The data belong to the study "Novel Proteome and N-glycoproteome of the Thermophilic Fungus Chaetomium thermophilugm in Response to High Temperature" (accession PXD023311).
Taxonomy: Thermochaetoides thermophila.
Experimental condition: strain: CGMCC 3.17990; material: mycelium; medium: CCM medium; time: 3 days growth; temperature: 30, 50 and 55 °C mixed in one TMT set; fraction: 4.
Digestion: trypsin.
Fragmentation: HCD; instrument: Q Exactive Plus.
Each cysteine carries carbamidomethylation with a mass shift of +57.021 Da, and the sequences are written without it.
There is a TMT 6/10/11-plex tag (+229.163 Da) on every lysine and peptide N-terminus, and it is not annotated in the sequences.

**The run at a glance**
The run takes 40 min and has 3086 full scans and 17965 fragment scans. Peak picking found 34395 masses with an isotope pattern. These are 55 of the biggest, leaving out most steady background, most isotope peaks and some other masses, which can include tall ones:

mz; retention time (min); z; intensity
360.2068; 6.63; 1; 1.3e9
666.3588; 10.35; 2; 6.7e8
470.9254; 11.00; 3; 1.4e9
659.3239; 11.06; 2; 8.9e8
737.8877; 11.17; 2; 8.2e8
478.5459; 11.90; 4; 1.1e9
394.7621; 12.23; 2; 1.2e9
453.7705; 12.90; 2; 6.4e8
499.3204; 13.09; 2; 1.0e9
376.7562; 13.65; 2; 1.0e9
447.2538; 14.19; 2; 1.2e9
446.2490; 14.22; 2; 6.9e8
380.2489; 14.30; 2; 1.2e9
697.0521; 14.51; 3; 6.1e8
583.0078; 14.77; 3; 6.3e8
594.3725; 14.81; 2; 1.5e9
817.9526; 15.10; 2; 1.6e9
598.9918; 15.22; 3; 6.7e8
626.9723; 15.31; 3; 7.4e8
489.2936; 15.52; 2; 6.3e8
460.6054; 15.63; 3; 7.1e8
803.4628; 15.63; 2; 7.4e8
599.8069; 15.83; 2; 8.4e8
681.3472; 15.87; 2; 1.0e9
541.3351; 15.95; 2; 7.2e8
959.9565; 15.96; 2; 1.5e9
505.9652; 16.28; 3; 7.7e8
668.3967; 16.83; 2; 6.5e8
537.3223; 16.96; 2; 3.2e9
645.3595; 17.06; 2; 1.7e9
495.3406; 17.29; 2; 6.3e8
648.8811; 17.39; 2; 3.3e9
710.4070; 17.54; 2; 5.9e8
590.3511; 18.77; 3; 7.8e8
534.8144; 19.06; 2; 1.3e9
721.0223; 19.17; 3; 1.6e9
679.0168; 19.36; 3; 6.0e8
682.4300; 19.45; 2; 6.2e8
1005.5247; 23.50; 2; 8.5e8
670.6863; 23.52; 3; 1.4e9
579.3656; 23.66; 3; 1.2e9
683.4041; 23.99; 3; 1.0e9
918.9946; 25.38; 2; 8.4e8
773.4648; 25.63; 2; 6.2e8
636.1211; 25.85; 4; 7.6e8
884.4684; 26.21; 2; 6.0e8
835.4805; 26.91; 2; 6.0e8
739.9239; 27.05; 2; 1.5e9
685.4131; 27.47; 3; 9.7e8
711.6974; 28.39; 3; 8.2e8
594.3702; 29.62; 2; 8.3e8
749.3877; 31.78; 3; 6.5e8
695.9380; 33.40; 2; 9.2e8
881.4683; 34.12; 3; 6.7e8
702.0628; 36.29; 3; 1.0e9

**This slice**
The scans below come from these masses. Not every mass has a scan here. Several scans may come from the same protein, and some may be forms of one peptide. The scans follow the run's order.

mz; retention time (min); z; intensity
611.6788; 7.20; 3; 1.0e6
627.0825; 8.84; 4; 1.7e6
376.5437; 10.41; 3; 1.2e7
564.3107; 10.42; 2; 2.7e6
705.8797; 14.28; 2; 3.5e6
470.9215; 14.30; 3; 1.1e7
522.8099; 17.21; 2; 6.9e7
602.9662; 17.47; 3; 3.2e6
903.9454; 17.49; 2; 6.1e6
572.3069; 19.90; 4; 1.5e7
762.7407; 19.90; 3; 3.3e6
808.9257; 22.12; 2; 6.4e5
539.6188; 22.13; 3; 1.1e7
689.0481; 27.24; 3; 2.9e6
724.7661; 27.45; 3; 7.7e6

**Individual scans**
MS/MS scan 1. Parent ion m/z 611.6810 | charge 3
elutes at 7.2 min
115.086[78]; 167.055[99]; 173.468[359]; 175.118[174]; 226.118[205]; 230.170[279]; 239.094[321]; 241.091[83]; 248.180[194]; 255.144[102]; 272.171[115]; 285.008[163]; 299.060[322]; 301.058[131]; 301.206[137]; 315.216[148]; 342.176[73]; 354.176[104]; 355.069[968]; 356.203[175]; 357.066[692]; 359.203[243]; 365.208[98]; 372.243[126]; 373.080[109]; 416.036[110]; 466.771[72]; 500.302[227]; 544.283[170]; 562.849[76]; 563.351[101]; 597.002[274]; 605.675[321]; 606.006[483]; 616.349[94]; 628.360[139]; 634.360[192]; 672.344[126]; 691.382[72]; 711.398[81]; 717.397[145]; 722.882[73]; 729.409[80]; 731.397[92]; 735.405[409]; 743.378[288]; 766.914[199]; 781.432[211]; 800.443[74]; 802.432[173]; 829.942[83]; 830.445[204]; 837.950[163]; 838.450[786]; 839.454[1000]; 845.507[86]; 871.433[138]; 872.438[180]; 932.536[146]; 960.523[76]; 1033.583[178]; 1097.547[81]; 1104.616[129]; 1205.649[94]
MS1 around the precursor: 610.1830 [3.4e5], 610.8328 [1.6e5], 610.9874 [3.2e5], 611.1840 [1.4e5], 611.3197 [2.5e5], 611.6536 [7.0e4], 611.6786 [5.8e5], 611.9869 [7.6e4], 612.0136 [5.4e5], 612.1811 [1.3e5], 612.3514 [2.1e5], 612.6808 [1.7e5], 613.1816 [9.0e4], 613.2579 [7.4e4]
Assignment: AAQQTATSSEKPR (0.99)
Peak identities:
115.086[78] (?); 167.055[99] (?); 173.468[359] (?); 175.118[174] (y1+); 226.118[205] (?); 230.170[279] (cleaved tag); 239.094[321] (?); 241.091[83] (?); 248.180[194] (?); 255.144[102] (y2-NH3+); 272.171[115] (y2+); 285.008[163] (?); 299.060[322] (?); 301.058[131] (?); 301.206[137] (b1+); 315.216[148] (y3++); 342.176[73] (?); 354.176[104] (?); 355.069[968] (?); 356.203[175] (?); 357.066[692] (?); 359.203[243] (?); 365.208[98] (?); 372.243[126] (b2+); 373.080[109] (?); 416.036[110] (?); 466.771[72] (y6++); 500.302[227] (b3+); 544.283[170] (?); 562.849[76] (?); 563.351[101] (?); 597.002[274] (?); 605.675[321] (parent-H2O+++); 606.006[483] (parent-NH3+++); 616.349[94] (?); 628.360[139] (b4+); 634.360[192] (?); 672.344[126] (?); 691.382[72] (?); 711.398[81] (b5-H2O+); 717.397[145] (?); 722.882[73] (y11-NH3++); 729.409[80] (b5+); 731.397[92] (y11++); 735.405[409] (?); 743.378[288] (?); 766.914[199] (y12++); 781.432[211] (b11++); 800.443[74] (b6+); 802.432[173] (?); 829.942[83] (?); 830.445[204] (?); 837.950[163] (?); 838.450[786] (?); 839.454[1000] (?); 845.507[86] (y5+); 871.433[138] (?); 872.438[180] (?); 932.536[146] (y6+); 960.523[76] (?); 1033.583[178] (y7+); 1097.547[81] (?); 1104.616[129] (y8+); 1205.649[94] (?)

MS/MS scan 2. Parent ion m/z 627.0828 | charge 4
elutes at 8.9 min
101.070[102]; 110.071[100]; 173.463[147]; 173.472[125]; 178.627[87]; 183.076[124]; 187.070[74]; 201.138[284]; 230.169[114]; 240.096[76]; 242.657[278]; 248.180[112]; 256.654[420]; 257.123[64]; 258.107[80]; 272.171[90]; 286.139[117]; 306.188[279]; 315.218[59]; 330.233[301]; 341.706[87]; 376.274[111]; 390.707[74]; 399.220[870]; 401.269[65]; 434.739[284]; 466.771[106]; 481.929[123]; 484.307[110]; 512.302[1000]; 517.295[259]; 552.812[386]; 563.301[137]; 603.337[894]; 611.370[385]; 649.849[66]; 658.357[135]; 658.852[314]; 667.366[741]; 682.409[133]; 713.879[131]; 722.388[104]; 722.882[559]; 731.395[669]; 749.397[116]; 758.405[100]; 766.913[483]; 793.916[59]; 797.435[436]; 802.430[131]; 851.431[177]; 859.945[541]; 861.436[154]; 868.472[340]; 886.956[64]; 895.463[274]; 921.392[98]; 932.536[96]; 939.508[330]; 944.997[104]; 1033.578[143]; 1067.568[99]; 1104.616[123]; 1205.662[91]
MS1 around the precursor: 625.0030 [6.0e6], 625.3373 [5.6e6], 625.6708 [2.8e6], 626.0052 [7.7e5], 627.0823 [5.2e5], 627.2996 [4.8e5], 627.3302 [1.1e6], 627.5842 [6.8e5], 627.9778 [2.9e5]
Compared with scan 1, this peptide measures about 672.28 Da heavier. Recurring here: that scan's y2+, y3++, y6+, y6++, y7+, y8+, y11++ and y12++.
Assignment: GMAQVADAAQQTATSSEKPR (0.99)
Peak identities:
101.070[102] (imm(Q)); 110.071[100] (?); 173.463[147] (?); 173.472[125] (?); 178.627[87] (?); 183.076[124] (?); 187.070[74] (int(AD)); 201.138[284] (?); 230.169[114] (cleaved tag); 240.096[76] (?); 242.657[278] (?); 248.180[112] (?); 256.654[420] (?); 257.123[64] (int(QQ)); 258.107[80] (int(ADA)); 272.171[90] (y2+); 286.139[117] (int(VAD)); 306.188[279] (?); 315.218[59] (y3++); 330.233[301] (?); 341.706[87] (?); 376.274[111] (?); 390.707[74] (?); 399.220[870] (?); 401.269[65] (?); 434.739[284] (?); 466.771[106] (y6++); 481.929[123] (?); 484.307[110] (?); 512.302[1000] (?); 517.295[259] (y7++); 552.812[386] (y8++); 563.301[137] (?); 603.337[894] (y9++); 611.370[385] (?); 649.849[66] (?); 658.357[135] (y10-H2O++); 658.852[314] (y10-NH3++); 667.366[741] (y10++); 682.409[133] (?); 713.879[131] (?); 722.388[104] (y11-H2O++); 722.882[559] (y11-NH3++); 731.395[669] (y11++); 749.397[116] (?); 758.405[100] (y12-NH3++); 766.913[483] (y12++); 793.916[59] (y13-NH3++); 797.435[436] (?); 802.430[131] (y13++); 851.431[177] (y14-NH3++); 859.945[541] (y14++); 861.436[154] (?); 868.472[340] (?); 886.956[64] (y15-NH3++); 895.463[274] (y15++); 921.392[98] (?); 932.536[96] (y6+); 939.508[330] (?); 944.997[104] (y16++); 1033.578[143] (y7+); 1067.568[99] (?); 1104.616[123] (y8+); 1205.662[91] (y9+)

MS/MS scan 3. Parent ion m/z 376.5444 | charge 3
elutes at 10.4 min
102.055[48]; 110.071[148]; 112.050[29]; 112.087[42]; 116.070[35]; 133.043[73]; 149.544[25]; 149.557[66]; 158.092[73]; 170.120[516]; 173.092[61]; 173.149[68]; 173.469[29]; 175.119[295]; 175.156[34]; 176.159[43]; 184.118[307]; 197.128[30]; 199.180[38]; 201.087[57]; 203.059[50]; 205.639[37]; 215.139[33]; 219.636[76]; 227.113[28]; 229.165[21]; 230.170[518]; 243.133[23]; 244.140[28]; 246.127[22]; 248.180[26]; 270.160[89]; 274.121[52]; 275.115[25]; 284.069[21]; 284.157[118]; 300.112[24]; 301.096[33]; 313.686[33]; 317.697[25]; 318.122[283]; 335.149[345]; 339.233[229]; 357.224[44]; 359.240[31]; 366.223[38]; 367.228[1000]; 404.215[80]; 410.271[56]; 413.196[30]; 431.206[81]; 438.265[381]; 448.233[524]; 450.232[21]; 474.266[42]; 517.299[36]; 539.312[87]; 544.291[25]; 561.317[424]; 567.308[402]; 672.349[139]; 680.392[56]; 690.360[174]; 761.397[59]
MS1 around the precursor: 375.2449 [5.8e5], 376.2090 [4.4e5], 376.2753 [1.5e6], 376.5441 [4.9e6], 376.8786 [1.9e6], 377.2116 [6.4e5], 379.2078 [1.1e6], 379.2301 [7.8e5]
Assignment: HAELLCR (0.99)
Peak identities:
102.055[48] (imm(E)); 110.071[148] (imm(H)); 112.050[29] (?); 112.087[42] (imm(R-NH3)); 116.070[35] (?); 133.043[73] (imm(C(cam))); 149.544[25] (?); 149.557[66] (?); 158.092[73] (y1-NH3+); 170.120[516] (?); 173.092[61] (int(AE-CO)); 173.149[68] (?); 173.469[29] (?); 175.119[295] (y1+); 175.156[34] (?); 176.159[43] (?); 184.118[307] (b1++); 197.128[30] (?); 199.180[38] (?); 201.087[57] (int(AE)); 203.059[50] (?); 205.639[37] (?); 215.139[33] (int(EL-CO)); 219.636[76] (b2++); 227.113[28] (?); 229.165[21] (?); 230.170[518] (cleaved tag); 243.133[23] (int(EL)); 244.140[28] (?); 246.127[22] (int(LC-CO)); 248.180[26] (?); 270.160[89] (?); 274.121[52] (int(LC)); 275.115[25] (?); 284.069[21] (?); 284.157[118] (b3++); 300.112[24] (?); 301.096[33] (?); 313.686[33] (?); 317.697[25] (?); 318.122[283] (y2-NH3+); 335.149[345] (y2+); 339.233[229] (a1+); 357.224[44] (?); 359.240[31] (?); 366.223[38] (?); 367.228[1000] (b1+); 404.215[80] (?); 410.271[56] (a2+); 413.196[30] (?); 431.206[81] (y3-NH3+); 438.265[381] (b2+); 448.233[524] (y3+); 450.232[21] (?); 474.266[42] (?); 517.299[36] (?); 539.312[87] (a3+); 544.291[25] (y4-NH3+); 561.317[424] (y4+); 567.308[402] (b3+); 672.349[139] (y5-H2O+); 680.392[56] (b4+); 690.360[174] (y5+); 761.397[59] (y6+)

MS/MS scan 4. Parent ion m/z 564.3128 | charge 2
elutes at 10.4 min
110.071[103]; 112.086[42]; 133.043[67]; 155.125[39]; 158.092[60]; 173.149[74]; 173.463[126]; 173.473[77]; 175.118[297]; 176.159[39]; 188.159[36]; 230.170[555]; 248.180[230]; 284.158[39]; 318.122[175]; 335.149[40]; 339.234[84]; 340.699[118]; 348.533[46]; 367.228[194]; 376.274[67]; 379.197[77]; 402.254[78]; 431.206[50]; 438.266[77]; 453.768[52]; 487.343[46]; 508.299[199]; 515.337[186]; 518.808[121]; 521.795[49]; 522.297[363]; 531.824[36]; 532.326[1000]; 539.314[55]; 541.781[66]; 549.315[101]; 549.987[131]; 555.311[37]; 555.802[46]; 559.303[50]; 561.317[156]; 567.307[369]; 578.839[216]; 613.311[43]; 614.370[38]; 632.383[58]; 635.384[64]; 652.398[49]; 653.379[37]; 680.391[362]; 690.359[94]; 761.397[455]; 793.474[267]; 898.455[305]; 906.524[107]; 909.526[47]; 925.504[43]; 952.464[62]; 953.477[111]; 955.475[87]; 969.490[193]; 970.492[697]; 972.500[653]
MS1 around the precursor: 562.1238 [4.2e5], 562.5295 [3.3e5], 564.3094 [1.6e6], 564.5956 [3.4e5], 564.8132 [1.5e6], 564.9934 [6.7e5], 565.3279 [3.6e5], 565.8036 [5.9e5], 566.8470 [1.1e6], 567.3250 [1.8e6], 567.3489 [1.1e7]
The same neutral mass as scan 3, in a different charge state and at about the same time. Recurring here: scan 3's b2+, b3+, b4+, y1+, y2+, y4+, y5+ and y6+.
Assignment: HAELLCR (0.99)
Peak identities:
110.071[103] (imm(H)); 112.086[42] (imm(R-NH3)); 133.043[67] (imm(C(cam))); 155.125[39] (?); 158.092[60] (y1-NH3+); 173.149[74] (?); 173.463[126] (?); 173.473[77] (?); 175.118[297] (y1+); 176.159[39] (?); 188.159[36] (?); 230.170[555] (cleaved tag); 248.180[230] (?); 284.158[39] (?); 318.122[175] (y2-NH3+); 335.149[40] (y2+); 339.234[84] (a1+); 340.699[118] (b4++); 348.533[46] (?); 367.228[194] (b1+); 376.274[67] (?); 379.197[77] (?); 402.254[78] (?); 431.206[50] (y3-NH3+); 438.266[77] (b2+); 453.768[52] (?); 487.343[46] (?); 508.299[199] (?); 515.337[186] (?); 518.808[121] (?); 521.795[49] (?); 522.297[363] (?); 531.824[36] (?); 532.326[1000] (?); 539.314[55] (a3+); 541.781[66] (?); 549.315[101] (?); 549.987[131] (?); 555.311[37] (parent-H2O++); 555.802[46] (parent-NH3++); 559.303[50] (?); 561.317[156] (y4+); 567.307[369] (b3+); 578.839[216] (?); 613.311[43] (?); 614.370[38] (?); 632.383[58] (?); 635.384[64] (?); 652.398[49] (a4+); 653.379[37] (?); 680.391[362] (b4+); 690.359[94] (y5+); 761.397[455] (y6+); 793.474[267] (b5+); 898.455[305] (?); 906.524[107] (?); 909.526[47] (?); 925.504[43] (?); 952.464[62] (?); 953.477[111] (?); 955.475[87] (?); 969.490[193] (?); 970.492[697] (?); 972.500[653] (?)

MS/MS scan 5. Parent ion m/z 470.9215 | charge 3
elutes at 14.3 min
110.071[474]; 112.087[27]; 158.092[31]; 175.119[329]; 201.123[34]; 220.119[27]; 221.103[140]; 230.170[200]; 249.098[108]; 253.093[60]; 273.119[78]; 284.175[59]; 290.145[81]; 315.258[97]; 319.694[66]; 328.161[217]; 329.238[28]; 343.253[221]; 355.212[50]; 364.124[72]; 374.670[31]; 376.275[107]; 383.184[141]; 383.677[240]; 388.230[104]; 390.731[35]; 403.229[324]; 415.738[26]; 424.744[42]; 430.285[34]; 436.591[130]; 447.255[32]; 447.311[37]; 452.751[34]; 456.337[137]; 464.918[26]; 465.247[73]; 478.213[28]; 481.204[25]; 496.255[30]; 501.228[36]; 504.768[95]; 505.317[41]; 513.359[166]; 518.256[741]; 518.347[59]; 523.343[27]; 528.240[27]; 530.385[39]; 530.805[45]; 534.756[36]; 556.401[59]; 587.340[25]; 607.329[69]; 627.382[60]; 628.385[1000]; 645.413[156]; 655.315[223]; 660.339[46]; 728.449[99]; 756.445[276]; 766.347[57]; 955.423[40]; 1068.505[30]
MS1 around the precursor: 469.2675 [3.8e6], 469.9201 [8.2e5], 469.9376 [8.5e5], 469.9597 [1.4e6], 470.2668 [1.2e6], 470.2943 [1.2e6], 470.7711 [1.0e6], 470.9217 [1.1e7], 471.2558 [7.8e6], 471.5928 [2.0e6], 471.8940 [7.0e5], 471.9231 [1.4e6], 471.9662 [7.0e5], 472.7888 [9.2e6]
Assignment: ILGDQHDIDR (0.99)
Peak identities:
110.071[474] (imm(H)); 112.087[27] (imm(R-NH3)); 158.092[31] (y1-NH3+); 175.119[329] (y1+); 201.123[34] (?); 220.119[27] (?); 221.103[140] (?); 230.170[200] (cleaved tag); 249.098[108] (?); 253.093[60] (int(HD)); 273.119[78] (y2-NH3+); 284.175[59] (?); 290.145[81] (y2+); 315.258[97] (a1+); 319.694[66] (?); 328.161[217] (y5++); 329.238[28] (?); 343.253[221] (b1+); 355.212[50] (?); 364.124[72] (?); 374.670[31] (?); 376.275[107] (?); 383.184[141] (y6-H2O++); 383.677[240] (y6-NH3++); 388.230[104] (?); 390.731[35] (?); 403.229[324] (y3+); 415.738[26] (?); 424.744[42] (?); 430.285[34] (?); 436.591[130] (?); 447.255[32] (b6++); 447.311[37] (?); 452.751[34] (?); 456.337[137] (b2+); 464.918[26] (parent-H2O+++); 465.247[73] (parent-NH3+++); 478.213[28] (y8++); 481.204[25] (int(HDID)); 496.255[30] (b7-NH3++); 501.228[36] (y4-NH3+); 504.768[95] (b7++); 505.317[41] (?); 513.359[166] (b3+); 518.256[741] (y4+); 518.347[59] (?); 523.343[27] (?); 528.240[27] (?); 530.385[39] (?); 530.805[45] (?); 534.756[36] (y9++); 556.401[59] (?); 587.340[25] (?); 607.329[69] (?); 627.382[60] (?); 628.385[1000] (b4+); 645.413[156] (?); 655.315[223] (y5+); 660.339[46] (?); 728.449[99] (a5+); 756.445[276] (b5+); 766.347[57] (y6-NH3+); 955.423[40] (y8+); 1068.505[30] (y9+)

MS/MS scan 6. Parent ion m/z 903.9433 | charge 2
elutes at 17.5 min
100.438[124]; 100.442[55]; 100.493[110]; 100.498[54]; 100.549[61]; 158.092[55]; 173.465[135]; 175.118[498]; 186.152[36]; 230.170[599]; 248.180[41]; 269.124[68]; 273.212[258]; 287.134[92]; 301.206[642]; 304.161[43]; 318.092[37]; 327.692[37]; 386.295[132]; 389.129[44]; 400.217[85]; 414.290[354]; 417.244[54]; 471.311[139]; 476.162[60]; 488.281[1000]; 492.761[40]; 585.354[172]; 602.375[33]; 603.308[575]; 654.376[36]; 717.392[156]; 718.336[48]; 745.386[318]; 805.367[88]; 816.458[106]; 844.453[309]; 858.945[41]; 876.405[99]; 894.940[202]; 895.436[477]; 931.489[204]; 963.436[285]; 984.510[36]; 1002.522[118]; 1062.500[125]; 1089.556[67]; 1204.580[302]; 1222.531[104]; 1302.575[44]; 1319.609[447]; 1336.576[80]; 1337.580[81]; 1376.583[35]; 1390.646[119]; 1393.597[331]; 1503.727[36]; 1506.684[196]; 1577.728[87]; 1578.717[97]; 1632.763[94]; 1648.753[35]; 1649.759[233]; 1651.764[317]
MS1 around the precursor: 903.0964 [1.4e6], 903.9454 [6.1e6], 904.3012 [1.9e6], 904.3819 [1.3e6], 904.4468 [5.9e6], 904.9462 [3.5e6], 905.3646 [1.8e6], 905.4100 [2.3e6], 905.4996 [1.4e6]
Assignment: ALGNCVSASDDALER (0.99)
Peak identities:
100.438[124] (?); 100.442[55] (?); 100.493[110] (?); 100.498[54] (?); 100.549[61] (?); 158.092[55] (y1-NH3+); 173.465[135] (?); 175.118[498] (y1+); 186.152[36] (?); 230.170[599] (cleaved tag); 248.180[41] (?); 269.124[68] (?); 273.212[258] (a1+); 287.134[92] (y2-NH3+); 301.206[642] (b1+); 304.161[43] (y2+); 318.092[37] (int(SDD)); 327.692[37] (?); 386.295[132] (a2+); 389.129[44] (int(ASDD)); 400.217[85] (y3-NH3+); 414.290[354] (b2+); 417.244[54] (y3+); 471.311[139] (b3+); 476.162[60] (?); 488.281[1000] (y4+); 492.761[40] (?); 585.354[172] (b4+); 602.375[33] (?); 603.308[575] (y5+); 654.376[36] (?); 717.392[156] (a5+); 718.336[48] (y6+); 745.386[318] (b5+); 805.367[88] (y7+); 816.458[106] (a6+); 844.453[309] (b6+); 858.945[41] (?); 876.405[99] (y8+); 894.940[202] (parent-H2O++); 895.436[477] (parent-NH3++); 931.489[204] (b7+); 963.436[285] (y9+); 984.510[36] (b8-H2O+); 1002.522[118] (b8+); 1062.500[125] (y10+); 1089.556[67] (b9+); 1204.580[302] (b10+); 1222.531[104] (y11+); 1302.575[44] (b11-NH3+); 1319.609[447] (b11+); 1336.576[80] (y12+); 1337.580[81] (y12+ 13C); 1376.583[35] (y13-NH3+); 1390.646[119] (b12+); 1393.597[331] (y13+); 1503.727[36] (b13+); 1506.684[196] (y14+); 1577.728[87] (?); 1578.717[97] (?); 1632.763[94] (b14+); 1648.753[35] (?); 1649.759[233] (?); 1651.764[317] (?)

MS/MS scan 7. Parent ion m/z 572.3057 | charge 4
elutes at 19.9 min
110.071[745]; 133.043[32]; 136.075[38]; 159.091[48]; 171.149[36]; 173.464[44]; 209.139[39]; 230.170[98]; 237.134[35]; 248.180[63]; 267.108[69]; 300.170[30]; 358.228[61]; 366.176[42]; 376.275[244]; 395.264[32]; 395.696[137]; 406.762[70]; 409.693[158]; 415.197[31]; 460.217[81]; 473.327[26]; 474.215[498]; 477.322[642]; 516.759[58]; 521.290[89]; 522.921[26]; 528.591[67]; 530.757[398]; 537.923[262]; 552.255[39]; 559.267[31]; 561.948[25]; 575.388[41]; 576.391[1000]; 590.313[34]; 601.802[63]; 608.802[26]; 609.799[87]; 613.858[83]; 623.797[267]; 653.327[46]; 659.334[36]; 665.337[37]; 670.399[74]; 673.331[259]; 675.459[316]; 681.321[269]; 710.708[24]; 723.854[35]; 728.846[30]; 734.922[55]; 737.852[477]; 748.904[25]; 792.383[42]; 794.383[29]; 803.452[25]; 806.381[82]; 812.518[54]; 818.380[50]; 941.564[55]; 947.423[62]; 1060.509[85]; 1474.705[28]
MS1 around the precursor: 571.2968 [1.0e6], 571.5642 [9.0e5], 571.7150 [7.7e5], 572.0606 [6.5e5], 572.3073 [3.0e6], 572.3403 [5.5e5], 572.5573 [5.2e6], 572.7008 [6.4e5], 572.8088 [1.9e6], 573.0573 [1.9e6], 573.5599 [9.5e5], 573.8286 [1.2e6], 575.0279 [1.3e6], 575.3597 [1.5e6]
Assignment: QYCHEIWVEHVVTK (0.99)
Peak identities:
110.071[745] (imm(H)); 133.043[32] (imm(C(cam))); 136.075[38] (imm(Y)); 159.091[48] (imm(W)); 171.149[36] (?); 173.464[44] (?); 209.139[39] (int(HV-CO)); 230.170[98] (cleaved tag); 237.134[35] (int(HV)); 248.180[63] (?); 267.108[69] (int(HE)); 300.170[30] (int(IW)); 358.228[61] (b1+); 366.176[42] (int(VEH)); 376.275[244] (y1+); 395.264[32] (?); 395.696[137] (?); 406.762[70] (y5++); 409.693[158] (b4++); 415.197[31] (int(WVE)); 460.217[81] (?); 473.327[26] (?); 474.215[498] (b5++); 477.322[642] (y2+); 516.759[58] (?); 521.290[89] (b2+); 522.921[26] (?); 528.591[67] (?); 530.757[398] (b6++); 537.923[262] (b10+++); 552.255[39] (int(WVEH)); 559.267[31] (?); 561.948[25] (?); 575.388[41] (?); 576.391[1000] (y3+); 590.313[34] (?); 601.802[63] (?); 608.802[26] (?); 609.799[87] (?); 613.858[83] (y8++); 623.797[267] (b7++); 653.327[46] (a3+); 659.334[36] (?); 665.337[37] (?); 670.399[74] (y9++); 673.331[259] (b8++); 675.459[316] (y4+); 681.321[269] (b3+); 710.708[24] (?); 723.854[35] (?); 728.846[30] (b9-H2O++); 734.922[55] (y10++); 737.852[477] (b9++); 748.904[25] (?); 792.383[42] (?); 794.383[29] (?); 803.452[25] (y11++); 806.381[82] (b10++); 812.518[54] (y5+); 818.380[50] (b4+); 941.564[55] (y6+); 947.423[62] (b5+); 1060.509[85] (b6+); 1474.705[28] (b9+)

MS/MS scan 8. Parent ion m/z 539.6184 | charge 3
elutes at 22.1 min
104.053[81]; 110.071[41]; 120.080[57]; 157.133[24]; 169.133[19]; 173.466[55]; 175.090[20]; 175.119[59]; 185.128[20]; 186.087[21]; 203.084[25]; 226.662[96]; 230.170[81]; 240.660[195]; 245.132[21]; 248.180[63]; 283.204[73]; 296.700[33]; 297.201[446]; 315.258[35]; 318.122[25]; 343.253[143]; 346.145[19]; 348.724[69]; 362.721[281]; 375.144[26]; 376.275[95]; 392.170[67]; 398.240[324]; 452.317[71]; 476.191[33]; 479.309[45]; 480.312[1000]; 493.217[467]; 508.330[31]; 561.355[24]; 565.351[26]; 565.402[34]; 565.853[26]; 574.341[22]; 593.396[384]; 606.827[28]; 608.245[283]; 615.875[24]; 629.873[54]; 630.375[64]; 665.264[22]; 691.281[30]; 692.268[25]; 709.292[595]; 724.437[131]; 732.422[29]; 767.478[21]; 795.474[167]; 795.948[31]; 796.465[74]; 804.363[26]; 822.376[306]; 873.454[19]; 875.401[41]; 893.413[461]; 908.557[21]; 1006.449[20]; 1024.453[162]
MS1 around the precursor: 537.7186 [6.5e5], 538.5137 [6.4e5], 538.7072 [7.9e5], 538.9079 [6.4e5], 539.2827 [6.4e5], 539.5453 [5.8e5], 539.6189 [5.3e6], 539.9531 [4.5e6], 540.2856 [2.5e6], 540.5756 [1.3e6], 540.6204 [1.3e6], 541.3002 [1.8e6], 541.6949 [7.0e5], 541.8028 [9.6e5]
Assignment: LHLMALTDTGCR (0.99)
Peak identities:
104.053[81] (imm(M)); 110.071[41] (imm(H)); 120.080[57] (?); 157.133[24] (int(AL-CO)); 169.133[19] (?); 173.466[55] (?); 175.090[20] (int(MA-CO)); 175.119[59] (y1+); 185.128[20] (int(AL)); 186.087[21] (?); 203.084[25] (int(MA)); 226.662[96] (?); 230.170[81] (cleaved tag); 240.660[195] (b2++); 245.132[21] (int(LM)); 248.180[63] (?); 283.204[73] (?); 296.700[33] (?); 297.201[446] (b3++); 315.258[35] (a1+); 318.122[25] (y2-NH3+); 343.253[143] (b1+); 346.145[19] (y6-H2O++); 348.724[69] (?); 362.721[281] (b4++); 375.144[26] (y3-NH3+); 376.275[95] (?); 392.170[67] (y3+); 398.240[324] (b5++); 452.317[71] (a2+); 476.191[33] (y4-NH3+); 479.309[45] (?); 480.312[1000] (b2+); 493.217[467] (y4+); 508.330[31] (?); 561.355[24] (?); 565.351[26] (?); 565.402[34] (a3+); 565.853[26] (?); 574.341[22] (?); 593.396[384] (b3+); 606.827[28] (?); 608.245[283] (y5+); 615.875[24] (?); 629.873[54] (?); 630.375[64] (?); 665.264[22] (?); 691.281[30] (y6-H2O+); 692.268[25] (y6-NH3+); 709.292[595] (y6+); 724.437[131] (b4+); 732.422[29] (?); 767.478[21] (a5+); 795.474[167] (b5+); 795.948[31] (?); 796.465[74] (?); 804.363[26] (y7-H2O+); 822.376[306] (y7+); 873.454[19] (?); 875.401[41] (y8-H2O+); 893.413[461] (y8+); 908.557[21] (b6+); 1006.449[20] (y9-H2O+); 1024.453[162] (y9+)

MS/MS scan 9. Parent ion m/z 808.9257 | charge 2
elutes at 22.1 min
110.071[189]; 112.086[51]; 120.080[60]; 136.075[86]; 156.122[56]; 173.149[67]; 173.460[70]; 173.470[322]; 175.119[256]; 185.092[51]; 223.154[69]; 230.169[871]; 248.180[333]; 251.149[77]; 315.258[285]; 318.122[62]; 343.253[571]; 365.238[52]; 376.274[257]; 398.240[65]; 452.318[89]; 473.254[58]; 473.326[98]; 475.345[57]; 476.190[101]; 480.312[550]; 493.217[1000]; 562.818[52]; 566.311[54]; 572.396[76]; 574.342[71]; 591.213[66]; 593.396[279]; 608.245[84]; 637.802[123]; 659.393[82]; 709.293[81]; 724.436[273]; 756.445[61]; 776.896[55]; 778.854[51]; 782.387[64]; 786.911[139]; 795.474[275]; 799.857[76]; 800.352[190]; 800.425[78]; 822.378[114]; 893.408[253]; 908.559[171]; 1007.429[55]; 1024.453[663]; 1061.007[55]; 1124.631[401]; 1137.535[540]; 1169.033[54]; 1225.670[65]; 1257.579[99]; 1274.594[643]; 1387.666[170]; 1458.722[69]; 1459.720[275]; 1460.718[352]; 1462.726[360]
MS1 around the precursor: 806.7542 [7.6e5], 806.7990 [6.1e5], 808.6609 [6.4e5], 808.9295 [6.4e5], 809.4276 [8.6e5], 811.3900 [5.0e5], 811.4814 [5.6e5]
Same neutral mass as scan 8, at another charge and at about the same time. Recurring here: that scan's b6+, y1+, y4+, y5+, y6+, y7+, y8+ and y9+.
Assignment: LHLMALTDTGCR (0.99)
Peak identities:
110.071[189] (imm(H)); 112.086[51] (imm(R-NH3)); 120.080[60] (?); 136.075[86] (?); 156.122[56] (?); 173.149[67] (?); 173.460[70] (?); 173.470[322] (?); 175.119[256] (y1+); 185.092[51] (?); 223.154[69] (int(HL-CO)); 230.169[871] (cleaved tag); 248.180[333] (?); 251.149[77] (int(HL)); 315.258[285] (a1+); 318.122[62] (y2-NH3+); 343.253[571] (b1+); 365.238[52] (?); 376.274[257] (?); 398.240[65] (?); 452.318[89] (a2+); 473.254[58] (?); 473.326[98] (?); 475.345[57] (?); 476.190[101] (y4-NH3+); 480.312[550] (b2+); 493.217[1000] (y4+); 562.818[52] (b8++); 566.311[54] (?); 572.396[76] (?); 574.342[71] (?); 591.213[66] (y5-NH3+); 593.396[279] (b3+); 608.245[84] (y5+); 637.802[123] (y11++); 659.393[82] (?); 709.293[81] (y6+); 724.436[273] (b4+); 756.445[61] (?); 776.896[55] (?); 778.854[51] (?); 782.387[64] (?); 786.911[139] (?); 795.474[275] (b5+); 799.857[76] (?); 800.352[190] (?); 800.425[78] (?); 822.378[114] (y7+); 893.408[253] (y8+); 908.559[171] (b6+); 1007.429[55] (y9-NH3+); 1024.453[663] (y9+); 1061.007[55] (?); 1124.631[401] (b8+); 1137.535[540] (y10+); 1169.033[54] (?); 1225.670[65] (b9+); 1257.579[99] (y11-NH3+); 1274.594[643] (y11+); 1387.666[170] (?); 1458.722[69] (?); 1459.720[275] (?); 1460.718[352] (?); 1462.726[360] (?)

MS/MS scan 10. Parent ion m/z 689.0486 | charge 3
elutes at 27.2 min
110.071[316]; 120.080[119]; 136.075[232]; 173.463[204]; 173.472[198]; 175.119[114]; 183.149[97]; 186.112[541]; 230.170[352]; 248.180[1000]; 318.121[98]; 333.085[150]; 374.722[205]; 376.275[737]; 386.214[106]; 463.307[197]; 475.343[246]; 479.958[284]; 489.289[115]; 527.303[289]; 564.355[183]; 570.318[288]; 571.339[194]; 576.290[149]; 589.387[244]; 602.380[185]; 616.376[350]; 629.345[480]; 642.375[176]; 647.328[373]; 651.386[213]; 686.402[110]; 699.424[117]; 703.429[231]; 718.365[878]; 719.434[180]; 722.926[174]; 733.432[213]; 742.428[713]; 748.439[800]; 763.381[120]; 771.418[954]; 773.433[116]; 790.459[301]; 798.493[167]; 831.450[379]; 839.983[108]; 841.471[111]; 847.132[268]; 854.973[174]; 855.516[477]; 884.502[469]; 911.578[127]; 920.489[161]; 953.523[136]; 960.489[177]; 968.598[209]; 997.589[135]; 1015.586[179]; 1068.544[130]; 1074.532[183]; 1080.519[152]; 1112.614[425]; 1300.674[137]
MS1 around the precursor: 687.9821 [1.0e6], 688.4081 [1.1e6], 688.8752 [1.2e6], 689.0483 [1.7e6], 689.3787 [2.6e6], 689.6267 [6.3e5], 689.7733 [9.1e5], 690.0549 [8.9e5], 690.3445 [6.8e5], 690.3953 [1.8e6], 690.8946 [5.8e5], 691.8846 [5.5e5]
Assignment: QNVAELLDYSNNVK (0.99)
Peak identities:
110.071[316] (?); 120.080[119] (?); 136.075[232] (imm(Y)); 173.463[204] (?); 173.472[198] (?); 175.119[114] (?); 183.149[97] (?); 186.112[541] (?); 230.170[352] (cleaved tag); 248.180[1000] (?); 318.121[98] (?); 333.085[150] (?); 374.722[205] (?); 376.275[737] (y1+); 386.214[106] (?); 463.307[197] (?); 475.343[246] (y2+); 479.958[284] (?); 489.289[115] (?); 527.303[289] (?); 564.355[183] (?); 570.318[288] (?); 571.339[194] (b3+); 576.290[149] (?); 589.387[244] (y3+); 602.380[185] (?); 616.376[350] (?); 629.345[480] (?); 642.375[176] (b4+); 647.328[373] (?); 651.386[213] (?); 686.402[110] (y4-NH3+); 699.424[117] (?); 703.429[231] (y4+); 718.365[878] (?); 719.434[180] (?); 722.926[174] (?); 733.432[213] (?); 742.428[713] (?); 748.439[800] (?); 763.381[120] (?); 771.418[954] (b5+); 773.433[116] (y5-NH3+); 790.459[301] (y5+); 798.493[167] (?); 831.450[379] (?); 839.983[108] (?); 841.471[111] (?); 847.132[268] (?); 854.973[174] (?); 855.516[477] (?); 884.502[469] (b6+); 911.578[127] (?); 920.489[161] (?); 953.523[136] (y6+); 960.489[177] (?); 968.598[209] (?); 997.589[135] (b7+); 1015.586[179] (?); 1068.544[130] (y7+); 1074.532[183] (?); 1080.519[152] (?); 1112.614[425] (b8+); 1300.674[137] (?)

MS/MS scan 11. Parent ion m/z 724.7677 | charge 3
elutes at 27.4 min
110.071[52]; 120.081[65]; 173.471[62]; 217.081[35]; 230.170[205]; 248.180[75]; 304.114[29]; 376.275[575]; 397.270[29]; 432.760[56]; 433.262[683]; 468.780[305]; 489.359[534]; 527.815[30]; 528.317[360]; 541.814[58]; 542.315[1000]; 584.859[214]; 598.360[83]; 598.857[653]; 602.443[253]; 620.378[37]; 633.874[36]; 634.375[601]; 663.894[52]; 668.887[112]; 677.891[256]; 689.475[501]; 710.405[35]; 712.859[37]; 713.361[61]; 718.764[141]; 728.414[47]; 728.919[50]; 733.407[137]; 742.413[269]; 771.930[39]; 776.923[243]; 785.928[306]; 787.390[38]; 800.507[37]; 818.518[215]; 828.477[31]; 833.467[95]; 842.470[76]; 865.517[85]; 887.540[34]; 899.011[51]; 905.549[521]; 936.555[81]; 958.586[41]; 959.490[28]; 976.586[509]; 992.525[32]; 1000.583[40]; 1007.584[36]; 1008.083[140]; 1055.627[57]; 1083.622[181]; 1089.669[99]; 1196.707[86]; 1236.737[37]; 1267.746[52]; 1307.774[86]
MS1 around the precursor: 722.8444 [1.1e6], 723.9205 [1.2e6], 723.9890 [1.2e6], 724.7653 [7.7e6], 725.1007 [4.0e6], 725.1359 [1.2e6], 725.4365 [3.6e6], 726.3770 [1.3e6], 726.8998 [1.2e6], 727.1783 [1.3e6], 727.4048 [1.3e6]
Assignment: KYDAFIASESLIK (0.99)
Peak identities:
110.071[52] (?); 120.081[65] (imm(F)); 173.471[62] (?); 217.081[35] (int(SE)); 230.170[205] (cleaved tag); 248.180[75] (?); 304.114[29] (int(SES)); 376.275[575] (y1+); 397.270[29] (?); 432.760[56] (?); 433.262[683] (b3++); 468.780[305] (b4++); 489.359[534] (y2+); 527.815[30] (?); 528.317[360] (?); 541.814[58] (?); 542.315[1000] (b5++); 584.859[214] (?); 598.360[83] (?); 598.857[653] (b6++); 602.443[253] (y3+); 620.378[37] (?); 633.874[36] (?); 634.375[601] (b7++); 663.894[52] (?); 668.887[112] (b8-H2O++); 677.891[256] (b8++); 689.475[501] (y4+); 710.405[35] (?); 712.859[37] (?); 713.361[61] (?); 718.764[141] (parent-H2O+++); 728.414[47] (?); 728.919[50] (?); 733.407[137] (b9-H2O++); 742.413[269] (b9++); 771.930[39] (?); 776.923[243] (b10-H2O++); 785.928[306] (b10++); 787.390[38] (?); 800.507[37] (y5-H2O+); 818.518[215] (y5+); 828.477[31] (?); 833.467[95] (b11-H2O++); 842.470[76] (b11++); 865.517[85] (b3+); 887.540[34] (y6-H2O+); 899.011[51] (b12++); 905.549[521] (y6+); 936.555[81] (b4+); 958.586[41] (?); 959.490[28] (?); 976.586[509] (y7+); 992.525[32] (?); 1000.583[40] (?); 1007.584[36] (?); 1008.083[140] (?); 1055.627[57] (a5+); 1083.622[181] (b5+); 1089.669[99] (y8+); 1196.707[86] (b6+); 1236.737[37] (y9+); 1267.746[52] (b7+); 1307.774[86] (y10+)

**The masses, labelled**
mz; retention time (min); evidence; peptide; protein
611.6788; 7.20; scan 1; AAQQTATSSEKPR; Succinate dehydrogenase [ubiquinone] iron-sulfur subunit, mitochondrial (G0SBU7)
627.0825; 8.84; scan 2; GMAQVADAAQQTATSSEKPR; Succinate dehydrogenase [ubiquinone] iron-sulfur subunit, mitochondrial (G0SBU7)
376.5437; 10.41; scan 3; HAELLCR; NUP170
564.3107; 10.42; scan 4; HAELLCR; NUP170
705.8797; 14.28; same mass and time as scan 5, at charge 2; ILGDQHDIDR; Ribosomal protein (G0S4Z9)
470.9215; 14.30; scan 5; ILGDQHDIDR; Ribosomal protein (G0S4Z9)
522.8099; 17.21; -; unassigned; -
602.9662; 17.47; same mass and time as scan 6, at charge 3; ALGNCVSASDDALER; NUP170
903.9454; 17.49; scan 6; ALGNCVSASDDALER; NUP170
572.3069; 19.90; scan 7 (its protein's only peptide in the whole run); QYCHEIWVEHVVTK; Mitochondrial genome maintenance protein MGM101 (G0S960) (rests on one peptide)
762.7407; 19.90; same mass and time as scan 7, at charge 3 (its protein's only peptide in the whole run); QYCHEIWVEHVVTK; Mitochondrial genome maintenance protein MGM101 (G0S960) (rests on one peptide)
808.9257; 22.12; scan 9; LHLMALTDTGCR; NUP170
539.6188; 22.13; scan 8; LHLMALTDTGCR; NUP170
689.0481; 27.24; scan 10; QNVAELLDYSNNVK; Ribosomal protein (G0S4Z9)
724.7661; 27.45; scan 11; KYDAFIASESLIK; Ribosomal protein (G0S4Z9)

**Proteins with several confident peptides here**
- Scans 1 and 2: 2 peptides of Succinate dehydrogenase [ubiquinone] iron-sulfur subunit, mitochondrial (CTHT_0054850, G0SBU7, Chaetomium thermophilum). These scans cover residues 35-54 of its 287 residues.
- Scans 3, 4, 6, 8 and 9: 3 peptides of Nucleoporin NUP170 (NUP170, G0S7B6, Chaetomium thermophilum). These scans cover residues 392-403, 582-596 and 1042-1048 of its 1416 residues.
- Scans 5, 10 and 11: 3 peptides of Ribosomal protein (CTHT_0023560, G0S4Z9, Chaetomium thermophilum). These scans cover residues 11-24, 67-76 and 106-118 of its 217 residues.